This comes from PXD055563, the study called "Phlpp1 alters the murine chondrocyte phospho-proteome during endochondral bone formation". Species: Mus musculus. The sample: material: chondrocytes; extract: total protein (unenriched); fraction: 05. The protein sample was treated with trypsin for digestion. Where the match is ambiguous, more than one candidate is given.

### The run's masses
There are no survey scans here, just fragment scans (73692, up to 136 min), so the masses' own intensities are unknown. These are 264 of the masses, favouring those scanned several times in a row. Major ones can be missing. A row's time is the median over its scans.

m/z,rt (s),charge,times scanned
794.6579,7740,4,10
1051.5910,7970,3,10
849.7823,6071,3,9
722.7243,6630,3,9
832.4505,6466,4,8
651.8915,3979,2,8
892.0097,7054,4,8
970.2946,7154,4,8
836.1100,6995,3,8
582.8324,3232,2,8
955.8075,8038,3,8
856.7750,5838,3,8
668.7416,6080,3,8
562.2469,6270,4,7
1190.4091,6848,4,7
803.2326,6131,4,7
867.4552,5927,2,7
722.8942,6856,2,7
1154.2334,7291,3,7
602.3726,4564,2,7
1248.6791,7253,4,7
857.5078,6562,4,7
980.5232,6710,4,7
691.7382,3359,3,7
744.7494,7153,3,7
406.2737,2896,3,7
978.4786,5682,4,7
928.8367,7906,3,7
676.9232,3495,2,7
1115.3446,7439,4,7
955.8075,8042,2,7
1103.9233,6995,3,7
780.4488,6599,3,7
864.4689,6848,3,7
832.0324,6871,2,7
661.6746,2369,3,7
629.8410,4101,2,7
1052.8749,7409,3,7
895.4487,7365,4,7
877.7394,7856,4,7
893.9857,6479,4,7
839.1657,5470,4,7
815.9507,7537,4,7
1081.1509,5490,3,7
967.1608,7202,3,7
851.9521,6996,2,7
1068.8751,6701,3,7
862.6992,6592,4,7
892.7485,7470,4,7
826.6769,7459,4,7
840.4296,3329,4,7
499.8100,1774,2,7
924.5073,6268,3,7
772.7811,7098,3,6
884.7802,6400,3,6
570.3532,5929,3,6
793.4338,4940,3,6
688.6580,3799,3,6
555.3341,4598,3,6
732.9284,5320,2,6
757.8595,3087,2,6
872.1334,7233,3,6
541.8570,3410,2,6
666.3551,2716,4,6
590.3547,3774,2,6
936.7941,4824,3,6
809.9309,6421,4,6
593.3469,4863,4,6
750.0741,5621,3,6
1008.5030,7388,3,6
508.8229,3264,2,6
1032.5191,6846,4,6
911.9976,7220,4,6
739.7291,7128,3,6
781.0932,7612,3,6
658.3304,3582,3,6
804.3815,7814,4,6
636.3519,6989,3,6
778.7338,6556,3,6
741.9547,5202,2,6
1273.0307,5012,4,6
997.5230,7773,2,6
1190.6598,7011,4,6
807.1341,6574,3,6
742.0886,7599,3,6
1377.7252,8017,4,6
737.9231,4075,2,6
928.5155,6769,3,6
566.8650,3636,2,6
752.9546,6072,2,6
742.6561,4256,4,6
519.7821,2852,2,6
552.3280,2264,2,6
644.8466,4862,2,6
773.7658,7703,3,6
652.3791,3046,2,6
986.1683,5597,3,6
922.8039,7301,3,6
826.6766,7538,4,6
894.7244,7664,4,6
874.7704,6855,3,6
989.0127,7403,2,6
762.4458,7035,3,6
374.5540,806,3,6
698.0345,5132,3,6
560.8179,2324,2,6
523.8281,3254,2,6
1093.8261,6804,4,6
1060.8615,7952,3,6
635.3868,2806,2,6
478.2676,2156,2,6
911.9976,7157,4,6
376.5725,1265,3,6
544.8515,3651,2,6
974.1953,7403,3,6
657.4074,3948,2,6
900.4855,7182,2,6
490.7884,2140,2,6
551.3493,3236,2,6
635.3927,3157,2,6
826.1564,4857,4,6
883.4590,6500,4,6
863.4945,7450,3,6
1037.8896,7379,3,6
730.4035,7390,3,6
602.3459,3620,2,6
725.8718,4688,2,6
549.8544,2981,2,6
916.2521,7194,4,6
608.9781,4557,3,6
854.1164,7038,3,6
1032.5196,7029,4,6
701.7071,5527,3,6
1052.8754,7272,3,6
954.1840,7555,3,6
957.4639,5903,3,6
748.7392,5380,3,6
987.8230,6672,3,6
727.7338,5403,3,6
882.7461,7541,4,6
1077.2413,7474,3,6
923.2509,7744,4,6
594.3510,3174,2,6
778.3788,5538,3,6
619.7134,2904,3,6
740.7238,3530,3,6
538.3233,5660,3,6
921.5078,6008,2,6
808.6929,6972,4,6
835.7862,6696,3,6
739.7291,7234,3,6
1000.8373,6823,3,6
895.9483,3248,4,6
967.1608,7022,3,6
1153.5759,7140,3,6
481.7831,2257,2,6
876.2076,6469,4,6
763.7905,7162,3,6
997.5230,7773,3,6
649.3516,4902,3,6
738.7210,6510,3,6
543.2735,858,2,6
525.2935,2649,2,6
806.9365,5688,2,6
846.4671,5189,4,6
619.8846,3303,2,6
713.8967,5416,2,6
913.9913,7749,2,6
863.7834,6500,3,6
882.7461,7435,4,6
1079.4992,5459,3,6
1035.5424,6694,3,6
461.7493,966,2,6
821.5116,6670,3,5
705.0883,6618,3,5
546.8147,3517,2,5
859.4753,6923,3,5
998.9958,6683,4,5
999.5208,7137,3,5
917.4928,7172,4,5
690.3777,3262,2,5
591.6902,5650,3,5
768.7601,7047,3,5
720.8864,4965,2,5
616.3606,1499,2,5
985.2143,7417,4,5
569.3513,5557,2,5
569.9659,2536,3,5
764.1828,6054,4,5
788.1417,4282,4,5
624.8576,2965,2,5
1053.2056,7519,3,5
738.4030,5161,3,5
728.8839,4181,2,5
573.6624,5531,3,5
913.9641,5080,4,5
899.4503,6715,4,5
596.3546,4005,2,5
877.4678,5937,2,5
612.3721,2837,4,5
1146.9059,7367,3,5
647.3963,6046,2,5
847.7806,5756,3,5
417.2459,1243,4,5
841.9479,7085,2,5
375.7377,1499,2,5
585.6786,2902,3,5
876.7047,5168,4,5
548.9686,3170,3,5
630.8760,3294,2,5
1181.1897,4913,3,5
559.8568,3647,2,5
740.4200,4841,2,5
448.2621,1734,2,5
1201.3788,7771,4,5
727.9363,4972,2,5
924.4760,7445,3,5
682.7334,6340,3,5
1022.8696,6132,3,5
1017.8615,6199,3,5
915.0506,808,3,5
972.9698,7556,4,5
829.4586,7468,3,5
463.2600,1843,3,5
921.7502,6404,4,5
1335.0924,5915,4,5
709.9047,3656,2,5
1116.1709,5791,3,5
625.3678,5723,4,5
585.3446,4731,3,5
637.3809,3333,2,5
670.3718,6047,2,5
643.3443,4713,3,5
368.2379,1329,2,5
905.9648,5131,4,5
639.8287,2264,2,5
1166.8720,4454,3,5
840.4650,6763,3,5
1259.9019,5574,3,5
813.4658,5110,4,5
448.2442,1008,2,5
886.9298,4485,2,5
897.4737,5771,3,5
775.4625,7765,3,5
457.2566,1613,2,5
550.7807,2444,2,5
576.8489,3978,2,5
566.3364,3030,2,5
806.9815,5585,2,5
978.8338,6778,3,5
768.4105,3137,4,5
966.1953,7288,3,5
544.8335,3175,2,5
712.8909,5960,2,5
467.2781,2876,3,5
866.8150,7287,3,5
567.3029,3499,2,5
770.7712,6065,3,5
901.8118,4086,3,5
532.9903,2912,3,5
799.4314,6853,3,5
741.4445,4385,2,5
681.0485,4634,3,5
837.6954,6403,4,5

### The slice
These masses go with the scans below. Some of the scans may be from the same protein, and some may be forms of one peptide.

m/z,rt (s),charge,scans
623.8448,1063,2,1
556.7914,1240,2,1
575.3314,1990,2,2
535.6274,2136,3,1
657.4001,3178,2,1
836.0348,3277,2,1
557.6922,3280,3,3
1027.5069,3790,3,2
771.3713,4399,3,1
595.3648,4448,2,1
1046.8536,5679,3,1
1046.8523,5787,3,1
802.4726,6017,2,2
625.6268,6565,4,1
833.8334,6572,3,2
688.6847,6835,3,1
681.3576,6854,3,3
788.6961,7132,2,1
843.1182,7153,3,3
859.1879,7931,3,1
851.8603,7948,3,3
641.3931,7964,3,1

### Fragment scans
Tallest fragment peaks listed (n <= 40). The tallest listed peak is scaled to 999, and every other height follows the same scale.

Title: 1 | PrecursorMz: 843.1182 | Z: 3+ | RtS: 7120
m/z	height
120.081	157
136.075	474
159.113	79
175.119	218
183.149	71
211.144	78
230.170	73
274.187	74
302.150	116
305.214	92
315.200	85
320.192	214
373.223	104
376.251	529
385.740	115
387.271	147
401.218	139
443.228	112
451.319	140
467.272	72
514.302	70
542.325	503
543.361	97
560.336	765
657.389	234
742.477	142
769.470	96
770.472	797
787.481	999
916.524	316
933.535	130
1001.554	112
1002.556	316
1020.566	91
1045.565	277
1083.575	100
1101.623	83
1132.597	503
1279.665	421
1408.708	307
Peptide call: [+304.2071]-APSPLYSVEFSEEPFGVIVR
ID confidence: 99%
From: Lysosomal alpha-glucosidase (Gaa, P70699)
Annotated peaks:
mz,ion
175.119,y1
274.187,y2
387.271,y3
543.361,y5
787.481,y7
916.524,y8
1045.565,y9
1132.597,y10
1279.665,y11
1408.708,y12
376.251,b1
560.336,b3
657.389,b4
770.472,b5
933.535,b6
1020.566,b7
542.325,b3-H2O
1002.556,b7-H2O
1101.623,b8-H2O
742.477,a5
183.149,int PL-CO
211.144,int PL
302.150,int PFG
401.218,int PFGV
514.302,int PFGVI
120.081,immonium F
136.075,immonium Y
305.214,tag ion

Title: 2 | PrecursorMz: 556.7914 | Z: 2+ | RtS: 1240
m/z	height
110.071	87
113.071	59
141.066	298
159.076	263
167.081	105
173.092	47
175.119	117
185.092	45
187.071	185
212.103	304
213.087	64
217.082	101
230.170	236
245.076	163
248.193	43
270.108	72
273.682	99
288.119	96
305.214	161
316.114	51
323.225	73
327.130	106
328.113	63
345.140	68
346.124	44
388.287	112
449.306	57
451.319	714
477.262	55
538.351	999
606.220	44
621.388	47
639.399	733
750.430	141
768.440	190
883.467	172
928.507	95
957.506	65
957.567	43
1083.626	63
Peptide call: GTADETSK[+304.2071]
ID confidence: 99%
From: AP-2 complex subunit mu (Ap2m1, P84091)
Annotated peaks:
mz,ion
451.319,y1
538.351,y2
639.399,y3
768.440,y4
883.467,y5
159.076,b2
345.140,b4
621.388,y3-H2O
750.430,y4-H2O
141.066,b2-H2O
212.103,b3-H2O
327.130,b4-H2O
173.092,int TA
187.071,int AD
217.082,int DE-CO
245.076,int DE
270.108,int TAD-H2O
288.119,int TAD
316.114,int ADE
328.113,int DET-H2O
346.124,int DET
305.214,tag ion

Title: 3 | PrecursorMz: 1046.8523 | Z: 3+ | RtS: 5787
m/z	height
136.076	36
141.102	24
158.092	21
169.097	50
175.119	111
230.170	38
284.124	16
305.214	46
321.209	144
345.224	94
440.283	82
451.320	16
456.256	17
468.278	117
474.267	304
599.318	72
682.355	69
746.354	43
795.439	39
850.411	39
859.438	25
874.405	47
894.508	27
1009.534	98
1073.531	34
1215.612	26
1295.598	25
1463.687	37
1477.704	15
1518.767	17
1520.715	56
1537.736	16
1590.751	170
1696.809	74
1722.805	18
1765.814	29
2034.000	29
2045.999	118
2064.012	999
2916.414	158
Peptide call: [+304.2071]-YMM[+15.9949]IVDPAISSAGPAGSYRPYDEGLR as its M+2 isotope
ID confidence: 90%
From: Lysosomal alpha-glucosidase (Gaa, P70699)
Annotated peaks:
mz,ion
175.119,y1
345.224,y3
474.267,y4
1537.736,y14
2064.012,y20
468.278,b1
599.318,b2
746.354,b3
859.438,b4
1073.531,b6
158.092,y1-NH3
456.256,y4-H2O
1295.598,y11-NH3
1463.687,y13-NH3
1520.715,y14-NH3
1590.751,y15-H2O
1765.814,y17-NH3
2045.999,y20-H2O
682.355,b3-CH4SO
795.439,b4-CH4SO
894.508,b5-CH4SO
1009.534,b6-CH4SO
440.283,a1
141.102,int PA-CO
169.097,int PA
284.124,int DPA
136.076,immonium Y
305.214,tag ion

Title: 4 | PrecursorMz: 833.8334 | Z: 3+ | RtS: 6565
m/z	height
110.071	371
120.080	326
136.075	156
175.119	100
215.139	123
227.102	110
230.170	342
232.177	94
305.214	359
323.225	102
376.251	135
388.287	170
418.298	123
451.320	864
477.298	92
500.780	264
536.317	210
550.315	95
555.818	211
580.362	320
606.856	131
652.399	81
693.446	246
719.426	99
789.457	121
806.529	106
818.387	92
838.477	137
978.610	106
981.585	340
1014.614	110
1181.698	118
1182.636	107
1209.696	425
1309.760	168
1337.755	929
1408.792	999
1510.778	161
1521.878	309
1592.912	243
Peptide call: [+304.2071]-K[+304.2071]EDEVQAIATLIEK[+304.2071]
ID confidence: 99%
From: Coiled-coil domain-containing protein 43 (Ccdc43, Q9CR29)
Annotated peaks:
mz,ion
451.320,y1
580.362,y2
693.446,y3
806.529,y4
978.610,y6
981.585,b3
555.818,b4^2+
1209.696,b5
1337.755,b6
1408.792,b7
1521.878,b8
1592.912,b9
838.477,b10-H2O^2+
1181.698,a5
1309.760,a6
215.139,int TL
305.214,tag ion

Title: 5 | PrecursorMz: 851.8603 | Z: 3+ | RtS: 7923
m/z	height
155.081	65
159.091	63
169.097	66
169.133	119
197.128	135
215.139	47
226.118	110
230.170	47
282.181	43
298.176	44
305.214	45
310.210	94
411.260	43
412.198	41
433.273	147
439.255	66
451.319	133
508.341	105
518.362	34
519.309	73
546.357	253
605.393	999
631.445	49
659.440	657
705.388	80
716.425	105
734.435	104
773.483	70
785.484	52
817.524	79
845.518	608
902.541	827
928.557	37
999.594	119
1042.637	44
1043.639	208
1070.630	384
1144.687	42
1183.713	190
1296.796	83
Peptide call: [+304.2071]-QLLWGPALLITPVLEPGK[+304.2071]
ID confidence: 99%
From: Lysosomal alpha-glucosidase (Gaa, P70699)
Annotated peaks:
mz,ion
451.319,y1
508.341,y2
605.393,y3
734.435,y4
1043.639,y7
1144.687,y8
433.273,b1
546.357,b2
659.440,b3
845.518,b4
902.541,b5
999.594,b6
1070.630,b7
1183.713,b8
1296.796,b9
716.425,y4-H2O
518.362,a2
631.445,a3
817.524,a4
1042.637,a7
155.081,int GP
169.097,int PA
169.133,int PV-CO
197.128,int PV
215.139,int IT
226.118,int GPA
282.181,int PAL
298.176,int TPV
310.210,int PVL
411.260,int ITPV
412.198,int WGPA
439.255,int PVLE
159.091,immonium W
305.214,tag ion

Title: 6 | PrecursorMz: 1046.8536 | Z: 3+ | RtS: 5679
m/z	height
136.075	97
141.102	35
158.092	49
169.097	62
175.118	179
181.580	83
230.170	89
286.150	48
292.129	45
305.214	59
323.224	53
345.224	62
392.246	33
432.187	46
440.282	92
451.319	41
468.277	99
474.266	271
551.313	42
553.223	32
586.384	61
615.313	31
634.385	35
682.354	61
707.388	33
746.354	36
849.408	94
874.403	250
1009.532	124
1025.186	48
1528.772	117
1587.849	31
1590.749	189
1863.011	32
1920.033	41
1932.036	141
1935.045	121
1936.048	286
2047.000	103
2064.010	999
Peptide call: [+304.2071]-YM[+15.9949]MIVDPAISSAGPAGSYRPYDEGLR as its M+2 isotope
ID confidence: 80%
Lower-ranked matches: [+304.2071]-YMM[+15.9949]IVDPAISSAGPAGSYRPYDEGLR as its M+2 isotope [10%]
From: Lysosomal alpha-glucosidase (Gaa, P70699)
Annotated peaks (best match):
mz,ion
175.118,y1
345.224,y3
474.266,y4
849.408,y7
2064.010,y20
468.277,b1
615.313,b2
746.354,b3
1528.772,b11
158.092,y1-NH3
2047.000,y20-NH3
551.313,b2-CH4SO
682.354,b3-CH4SO
1009.532,b6-CH4SO
440.282,a1
141.102,int PA-CO
169.097,int PA
136.075,immonium Y
305.214,tag ion

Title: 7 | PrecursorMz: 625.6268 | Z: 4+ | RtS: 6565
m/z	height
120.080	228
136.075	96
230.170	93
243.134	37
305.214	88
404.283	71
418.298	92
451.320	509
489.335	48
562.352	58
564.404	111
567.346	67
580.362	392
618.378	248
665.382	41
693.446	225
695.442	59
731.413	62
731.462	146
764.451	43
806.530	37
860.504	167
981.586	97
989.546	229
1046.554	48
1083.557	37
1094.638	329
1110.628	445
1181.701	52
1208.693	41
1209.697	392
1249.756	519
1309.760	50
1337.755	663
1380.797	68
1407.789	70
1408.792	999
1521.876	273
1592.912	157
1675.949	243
Same neutral mass as scan 4, in a different charge state and at about the same time. The peaks in common include scan 4's b6, b7, b8, b9, y1, y2, y3 and y4.
Peptide call: [+304.2071]-K[+304.2071]EDEVQAIATLIEK[+304.2071]
ID confidence: 99%
From: Coiled-coil domain-containing protein 43 (Ccdc43, Q9CR29)
Annotated peaks:
mz,ion
451.320,y1
580.362,y2
693.446,y3
806.530,y4
695.442,y10^2+
981.586,b3
1110.628,b4
1209.697,b5
1337.755,b6
1408.792,b7
1521.876,b8
1592.912,b9
562.352,y2-H2O
1675.949,b10-H2O
1181.701,a5
1309.760,a6
1380.797,a7
243.134,int IE
305.214,tag ion

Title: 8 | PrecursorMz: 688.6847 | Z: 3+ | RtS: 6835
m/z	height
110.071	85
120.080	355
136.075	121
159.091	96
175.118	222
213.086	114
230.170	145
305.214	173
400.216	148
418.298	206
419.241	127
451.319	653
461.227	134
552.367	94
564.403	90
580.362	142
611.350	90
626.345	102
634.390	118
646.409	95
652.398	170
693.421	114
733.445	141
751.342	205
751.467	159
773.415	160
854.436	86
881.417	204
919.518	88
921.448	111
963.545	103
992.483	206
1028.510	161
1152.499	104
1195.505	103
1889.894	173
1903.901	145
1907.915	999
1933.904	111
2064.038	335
Peptide call: unknown

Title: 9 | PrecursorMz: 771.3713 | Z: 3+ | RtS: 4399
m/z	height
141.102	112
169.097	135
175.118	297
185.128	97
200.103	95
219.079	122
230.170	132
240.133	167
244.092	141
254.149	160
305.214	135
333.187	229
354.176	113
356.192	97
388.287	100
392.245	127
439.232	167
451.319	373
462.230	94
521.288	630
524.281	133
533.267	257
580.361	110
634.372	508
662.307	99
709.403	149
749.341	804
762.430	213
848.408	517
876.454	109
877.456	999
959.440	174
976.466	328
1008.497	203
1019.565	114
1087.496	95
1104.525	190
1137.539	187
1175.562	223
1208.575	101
Peptide call: [+304.2071]-SELQDMEAQQVSEAESAR
ID confidence: 99%
From: Golgin subfamily A member 5 (Golga5, Q9QYE6)
Annotated peaks:
mz,ion
175.118,y1
333.187,y3
462.230,y4
533.267,y5
662.307,y6
749.341,y7
848.408,y8
976.466,y9
1104.525,y10
1175.562,y11
392.245,b1
521.288,b2
634.372,b3
762.430,b4
877.456,b5
1008.497,b6
1137.539,b7
1208.575,b8
959.440,y9-NH3
1087.496,y10-NH3
200.103,int AQ
244.092,int QD
356.192,int QQV
305.214,tag ion

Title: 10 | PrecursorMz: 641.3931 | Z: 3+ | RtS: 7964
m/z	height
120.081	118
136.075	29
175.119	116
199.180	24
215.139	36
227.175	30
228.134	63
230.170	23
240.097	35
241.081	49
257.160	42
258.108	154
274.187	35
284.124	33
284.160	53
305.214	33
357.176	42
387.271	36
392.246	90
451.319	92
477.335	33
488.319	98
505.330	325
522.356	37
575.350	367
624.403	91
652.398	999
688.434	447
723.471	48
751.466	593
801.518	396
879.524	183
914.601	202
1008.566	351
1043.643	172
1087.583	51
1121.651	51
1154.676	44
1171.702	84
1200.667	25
Peptide call: [+304.2071]-SLFVQELLLSTLVR
ID confidence: 99%
From: E3 ubiquitin-protein ligase KCMF1 (Kcmf1, Q80UY2)
Annotated peaks:
mz,ion
175.119,y1
274.187,y2
387.271,y3
488.319,y4
575.350,y5
688.434,y6
801.518,y7
914.601,y8
1043.643,y9
1171.702,y10
392.246,b1
505.330,b2
652.398,b3
751.466,b4
879.524,b5
1008.566,b6
1121.651,b7
257.160,y2-NH3
1154.676,y10-NH3
477.335,a2
624.403,a3
723.471,a4
199.180,int LL-CO
215.139,int TL
227.175,int LL
228.134,int VQ
240.097,int QE-H2O
258.108,int QE
357.176,int VQE
120.081,immonium F
305.214,tag ion

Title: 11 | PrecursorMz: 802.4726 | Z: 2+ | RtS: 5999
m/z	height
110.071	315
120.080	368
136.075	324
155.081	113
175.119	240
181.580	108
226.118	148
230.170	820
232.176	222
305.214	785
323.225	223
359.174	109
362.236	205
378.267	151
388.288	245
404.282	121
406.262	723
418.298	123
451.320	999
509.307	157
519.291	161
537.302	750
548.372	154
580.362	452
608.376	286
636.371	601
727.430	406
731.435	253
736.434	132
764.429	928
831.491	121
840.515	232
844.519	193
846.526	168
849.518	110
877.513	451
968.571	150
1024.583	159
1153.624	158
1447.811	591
Peptide call: [+304.2071]-TMVQLFEK[+304.2071]
ID confidence: 99%
From: Signal recognition particle receptor subunit alpha (Srpra, Q9DBG7)
Annotated peaks:
mz,ion
451.320,y1
580.362,y2
727.430,y3
840.515,y4
968.571,y5
406.262,b1
537.302,b2
636.371,b3
764.429,b4
877.513,b5
1024.583,b6
1153.624,b7
519.291,b2-H2O
378.267,a1
509.307,a2
608.376,a3
736.434,a4
849.518,a5
359.174,int MVQ
120.080,immonium F
305.214,tag ion

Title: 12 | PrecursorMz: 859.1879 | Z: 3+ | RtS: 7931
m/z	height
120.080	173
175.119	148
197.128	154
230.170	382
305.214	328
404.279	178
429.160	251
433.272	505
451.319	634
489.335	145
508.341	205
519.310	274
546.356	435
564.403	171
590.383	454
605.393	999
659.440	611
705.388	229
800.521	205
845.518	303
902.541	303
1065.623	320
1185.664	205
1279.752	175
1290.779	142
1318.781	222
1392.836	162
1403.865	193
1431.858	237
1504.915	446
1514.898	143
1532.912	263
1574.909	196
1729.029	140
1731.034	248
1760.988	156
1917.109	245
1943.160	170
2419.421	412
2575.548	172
Peptide call: no peptide assigned

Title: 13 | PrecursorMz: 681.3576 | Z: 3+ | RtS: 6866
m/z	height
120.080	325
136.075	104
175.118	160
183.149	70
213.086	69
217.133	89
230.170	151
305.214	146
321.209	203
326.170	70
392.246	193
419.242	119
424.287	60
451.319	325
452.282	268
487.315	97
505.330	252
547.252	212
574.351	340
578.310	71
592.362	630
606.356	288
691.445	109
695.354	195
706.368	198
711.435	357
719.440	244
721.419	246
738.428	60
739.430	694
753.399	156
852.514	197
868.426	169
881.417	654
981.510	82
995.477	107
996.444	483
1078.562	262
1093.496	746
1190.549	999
Peptide call: [+304.2071]-SISFIPPDGEFELMR
ID confidence: 99%
From: AP-2 complex subunit mu (Ap2m1, P84091)
Annotated peaks:
mz,ion
175.118,y1
419.242,y3
695.354,y5
881.417,y7
996.444,y8
1093.496,y9
547.252,y9^2+
1190.549,y10
392.246,b1
505.330,b2
592.362,b3
739.430,b4
852.514,b5
487.315,b2-H2O
574.351,b3-H2O
721.419,b4-H2O
711.435,a4
213.086,int PD
120.080,immonium F
305.214,tag ion

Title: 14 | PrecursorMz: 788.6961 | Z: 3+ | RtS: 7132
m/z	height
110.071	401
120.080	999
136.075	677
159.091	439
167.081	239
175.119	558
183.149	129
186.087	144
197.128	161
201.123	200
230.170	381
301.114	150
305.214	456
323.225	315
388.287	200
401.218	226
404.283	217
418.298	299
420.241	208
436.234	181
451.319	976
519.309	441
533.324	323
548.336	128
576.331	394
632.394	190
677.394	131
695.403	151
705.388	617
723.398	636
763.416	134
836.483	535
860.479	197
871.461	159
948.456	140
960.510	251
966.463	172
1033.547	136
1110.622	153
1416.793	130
Peptide call: not identified

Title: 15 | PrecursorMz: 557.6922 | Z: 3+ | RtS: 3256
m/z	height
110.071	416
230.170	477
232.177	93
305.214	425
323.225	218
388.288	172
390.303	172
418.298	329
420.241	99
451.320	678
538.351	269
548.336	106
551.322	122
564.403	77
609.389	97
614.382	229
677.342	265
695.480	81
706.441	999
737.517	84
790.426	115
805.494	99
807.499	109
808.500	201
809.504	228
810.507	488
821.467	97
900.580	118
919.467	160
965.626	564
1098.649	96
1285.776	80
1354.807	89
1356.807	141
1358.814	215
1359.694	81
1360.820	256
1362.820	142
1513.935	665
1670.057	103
Peptide call: [+304.2071]-IK[+304.2071]DPASK[+304.2071]
ID confidence: 99%
From: Lysosomal alpha-glucosidase (Gaa, P70699)
Annotated peaks:
mz,ion
451.320,y1
538.351,y2
609.389,y3
706.441,y4
821.467,y5
418.298,b1
965.626,b3
390.303,a1
305.214,tag ion

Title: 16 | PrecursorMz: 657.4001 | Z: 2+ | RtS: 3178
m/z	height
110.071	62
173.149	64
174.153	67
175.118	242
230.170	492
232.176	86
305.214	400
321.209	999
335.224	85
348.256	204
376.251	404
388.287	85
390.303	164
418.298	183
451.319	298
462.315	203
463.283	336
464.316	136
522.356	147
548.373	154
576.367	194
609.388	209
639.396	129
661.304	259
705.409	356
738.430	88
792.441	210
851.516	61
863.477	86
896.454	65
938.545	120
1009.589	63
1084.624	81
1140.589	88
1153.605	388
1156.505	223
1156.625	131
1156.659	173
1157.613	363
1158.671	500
Peptide call: [+304.2071]-ASLESAK[+304.2071]
ID confidence: 99%
From: Golgin subfamily A member 5 (Golga5, Q9QYE6)
Annotated peaks:
mz,ion
451.319,y1
522.356,y2
609.388,y3
738.430,y4
851.516,y5
938.545,y6
376.251,b1
463.283,b2
576.367,b3
705.409,b4
792.441,b5
863.477,b6
348.256,a1
548.373,a3
305.214,tag ion

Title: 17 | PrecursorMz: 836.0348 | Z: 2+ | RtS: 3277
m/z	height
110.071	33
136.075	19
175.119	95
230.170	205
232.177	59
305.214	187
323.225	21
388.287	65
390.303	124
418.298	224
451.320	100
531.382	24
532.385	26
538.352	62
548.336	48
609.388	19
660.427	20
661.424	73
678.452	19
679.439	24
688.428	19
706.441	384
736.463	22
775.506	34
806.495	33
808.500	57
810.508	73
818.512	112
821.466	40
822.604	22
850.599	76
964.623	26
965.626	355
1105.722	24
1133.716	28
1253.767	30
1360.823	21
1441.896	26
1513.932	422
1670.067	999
The same neutral mass as scan 15, in a different charge state and at about the same time. The peaks in common include scan 15's b1, b3, y1, y2, y3, y4 and y5.
Peptide call: [+304.2071]-IK[+304.2071]DPASK[+304.2071]
ID confidence: 99%
From: Lysosomal alpha-glucosidase (Gaa, P70699)
Annotated peaks:
mz,ion
451.320,y1
538.352,y2
609.388,y3
706.441,y4
821.466,y5
1253.767,y6
418.298,b1
850.599,b2
965.626,b3
1133.716,b5
688.428,y4-H2O
390.303,a1
822.604,a2
1105.722,a5
305.214,tag ion

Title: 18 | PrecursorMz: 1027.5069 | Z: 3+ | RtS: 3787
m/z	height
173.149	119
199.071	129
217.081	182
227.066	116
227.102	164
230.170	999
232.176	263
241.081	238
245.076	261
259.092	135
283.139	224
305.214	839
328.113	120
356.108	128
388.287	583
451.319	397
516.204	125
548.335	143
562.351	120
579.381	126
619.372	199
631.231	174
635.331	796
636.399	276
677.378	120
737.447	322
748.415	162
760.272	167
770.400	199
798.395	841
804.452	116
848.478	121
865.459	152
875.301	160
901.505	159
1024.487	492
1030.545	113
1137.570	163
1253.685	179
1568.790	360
Peptide call: [+304.2071]-NTDYPELQQQNTDSNYQTGQK[+304.2071]
ID confidence: 90%
From: Golgin subfamily A member 5 (Golga5, Q9QYE6)
Annotated peaks:
mz,ion
451.319,y1
579.381,y2
636.399,y3
737.447,y4
635.331,b3
798.395,b4
1024.487,b6
1137.570,b7
562.351,y2-NH3
619.372,y3-NH3
848.478,y5-NH3
770.400,a4
305.214,tag ion

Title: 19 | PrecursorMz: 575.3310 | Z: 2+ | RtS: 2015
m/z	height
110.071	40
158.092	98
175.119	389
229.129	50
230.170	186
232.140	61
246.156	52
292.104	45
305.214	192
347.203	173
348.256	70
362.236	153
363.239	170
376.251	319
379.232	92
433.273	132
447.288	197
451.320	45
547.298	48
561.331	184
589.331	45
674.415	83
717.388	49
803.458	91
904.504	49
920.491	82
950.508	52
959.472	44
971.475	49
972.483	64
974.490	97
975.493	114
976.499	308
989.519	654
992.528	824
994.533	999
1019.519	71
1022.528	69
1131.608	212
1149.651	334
Peptide call: [+304.2071]-QQLETAR
ID confidence: 99%
From: E3 ubiquitin-protein ligase KCMF1 (Kcmf1, Q80UY2)
Annotated peaks:
mz,ion
175.119,y1
246.156,y2
347.203,y3
589.331,y5
717.388,y6
433.273,b1
561.331,b2
674.415,b3
803.458,b4
904.504,b5
158.092,y1-NH3
229.129,y2-NH3
1149.651,precursor
305.214,tag ion

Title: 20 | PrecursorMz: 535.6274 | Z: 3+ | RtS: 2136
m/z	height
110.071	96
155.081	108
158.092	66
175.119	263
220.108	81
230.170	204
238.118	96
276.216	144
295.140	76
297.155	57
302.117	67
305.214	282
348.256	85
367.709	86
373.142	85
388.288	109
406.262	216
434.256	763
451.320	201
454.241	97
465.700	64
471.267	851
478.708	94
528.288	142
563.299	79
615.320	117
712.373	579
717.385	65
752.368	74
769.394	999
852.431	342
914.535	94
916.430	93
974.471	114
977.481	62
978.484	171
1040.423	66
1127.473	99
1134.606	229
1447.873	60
Peptide call: [+304.2071]-TRGDLTADPAQR
ID confidence: 90%
From: Guided entry of tail-anchored proteins factor CAMLG (Camlg, P49070)
Annotated peaks:
mz,ion
175.119,y1
471.267,y4
406.262,b1
367.709,b4^2+
1134.606,b8
158.092,y1-NH3
454.241,y4-NH3
717.385,b4-NH3
297.155,int PAQ
305.214,tag ion

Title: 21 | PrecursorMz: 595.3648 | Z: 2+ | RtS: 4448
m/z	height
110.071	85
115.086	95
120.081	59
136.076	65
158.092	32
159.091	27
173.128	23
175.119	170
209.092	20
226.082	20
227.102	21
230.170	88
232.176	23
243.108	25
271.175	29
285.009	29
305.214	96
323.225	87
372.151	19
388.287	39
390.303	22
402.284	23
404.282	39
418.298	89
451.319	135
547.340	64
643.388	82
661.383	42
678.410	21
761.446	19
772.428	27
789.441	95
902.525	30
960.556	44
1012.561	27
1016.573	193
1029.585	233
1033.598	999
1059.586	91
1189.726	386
Peptide call: [+304.2071]-LENQLLR
ID confidence: 99%
From: Golgin subfamily A member 5 (Golga5, Q9QYE6) (or a close relative)
Annotated peaks:
mz,ion
175.119,y1
643.388,y5
772.428,y6
418.298,b1
547.340,b2
661.383,b3
789.441,b4
902.525,b5
158.092,y1-NH3
271.175,y2-NH3
390.303,a1
761.446,a4
1189.726,precursor
305.214,tag ion

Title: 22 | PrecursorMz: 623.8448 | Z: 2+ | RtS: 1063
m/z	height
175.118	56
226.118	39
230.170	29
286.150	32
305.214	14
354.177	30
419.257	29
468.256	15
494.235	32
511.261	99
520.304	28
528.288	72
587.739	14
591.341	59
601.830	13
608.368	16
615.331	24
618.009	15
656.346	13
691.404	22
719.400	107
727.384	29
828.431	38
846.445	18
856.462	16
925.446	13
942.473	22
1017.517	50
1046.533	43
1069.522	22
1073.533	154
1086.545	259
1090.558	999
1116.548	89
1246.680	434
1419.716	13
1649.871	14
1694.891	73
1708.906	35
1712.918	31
Peptide call: [+304.2071]-NTAQPQQR
ID confidence: 99%
From: FK506-binding protein-like (Fkbpl, O35450)
Annotated peaks:
mz,ion
175.118,y1
528.288,y4
656.346,y5
727.384,y6
828.431,y7
419.257,b1
520.304,b2
591.341,b3
719.400,b4
286.150,y2-NH3
511.261,y4-NH3
691.404,a4
615.331,precursor-NH3^2+
1246.680,precursor
305.214,tag ion

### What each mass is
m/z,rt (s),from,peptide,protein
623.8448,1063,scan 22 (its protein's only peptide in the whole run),[+304.2071]-NTAQPQQR,Fkbpl (rests on one peptide)
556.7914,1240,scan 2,GTADETSK[+304.2071],Ap2m1
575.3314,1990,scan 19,[+304.2071]-QQLETAR,Kcmf1
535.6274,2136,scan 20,[+304.2071]-TRGDLTADPAQR,Camlg
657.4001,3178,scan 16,[+304.2071]-ASLESAK[+304.2071],Golga5
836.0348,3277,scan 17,[+304.2071]-IK[+304.2071]DPASK[+304.2071],Gaa
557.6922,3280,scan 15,[+304.2071]-IK[+304.2071]DPASK[+304.2071],Gaa
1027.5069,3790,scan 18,[+304.2071]-NTDYPELQQQNTDSNYQTGQK[+304.2071],Golga5
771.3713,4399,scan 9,[+304.2071]-SELQDMEAQQVSEAESAR,Golga5
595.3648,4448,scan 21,[+304.2071]-LENQLLR,Golga5 (or a close relative)
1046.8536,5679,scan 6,[+304.2071]-YM[+15.9949]MIVDPAISSAGPAGSYRPYDEGLR as its M+2 isotope (site uncertain),Gaa
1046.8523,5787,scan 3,[+304.2071]-YMM[+15.9949]IVDPAISSAGPAGSYRPYDEGLR as its M+2 isotope,Gaa
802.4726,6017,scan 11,[+304.2071]-TMVQLFEK[+304.2071],Srpra
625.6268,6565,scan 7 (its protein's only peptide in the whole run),[+304.2071]-K[+304.2071]EDEVQAIATLIEK[+304.2071],Ccdc43 (rests on one peptide)
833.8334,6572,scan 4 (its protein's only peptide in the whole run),[+304.2071]-K[+304.2071]EDEVQAIATLIEK[+304.2071],Ccdc43 (rests on one peptide)
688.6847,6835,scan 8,no label,-
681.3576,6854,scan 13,[+304.2071]-SISFIPPDGEFELMR,Ap2m1
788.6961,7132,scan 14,no label,-
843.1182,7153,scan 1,[+304.2071]-APSPLYSVEFSEEPFGVIVR,Gaa
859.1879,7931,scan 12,no label,-
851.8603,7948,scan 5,[+304.2071]-QLLWGPALLITPVLEPGK[+304.2071],Gaa
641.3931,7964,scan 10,[+304.2071]-SLFVQELLLSTLVR,Kcmf1

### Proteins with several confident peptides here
- Scans 1, 3, 5, 6, 15 and 17: 4 peptides of Lysosomal alpha-glucosidase (Gaa, P70699). These scans cover residues 183-189, 204-223, 438-463 and 743-760 of its 953 residues.
- Scans 2 and 13: 2 peptides of AP-2 complex subunit mu (Ap2m1, P84091). These scans cover residues 228-235 and 262-276 of its 435 residues.
- Scans 9, 16, 18 and 21: 4 peptides of Golgin subfamily A member 5 (Golga5, Q9QYE6). These scans cover residues 39-59, 227-233, 417-423 and 492-509 of its 729 residues. 1 of the peptides could also come from a close relative.
- Scans 10 and 19: 2 peptides of E3 ubiquitin-protein ligase KCMF1 (Kcmf1, Q80UY2). These scans cover residues 246-252 and 317-330 of its 381 residues.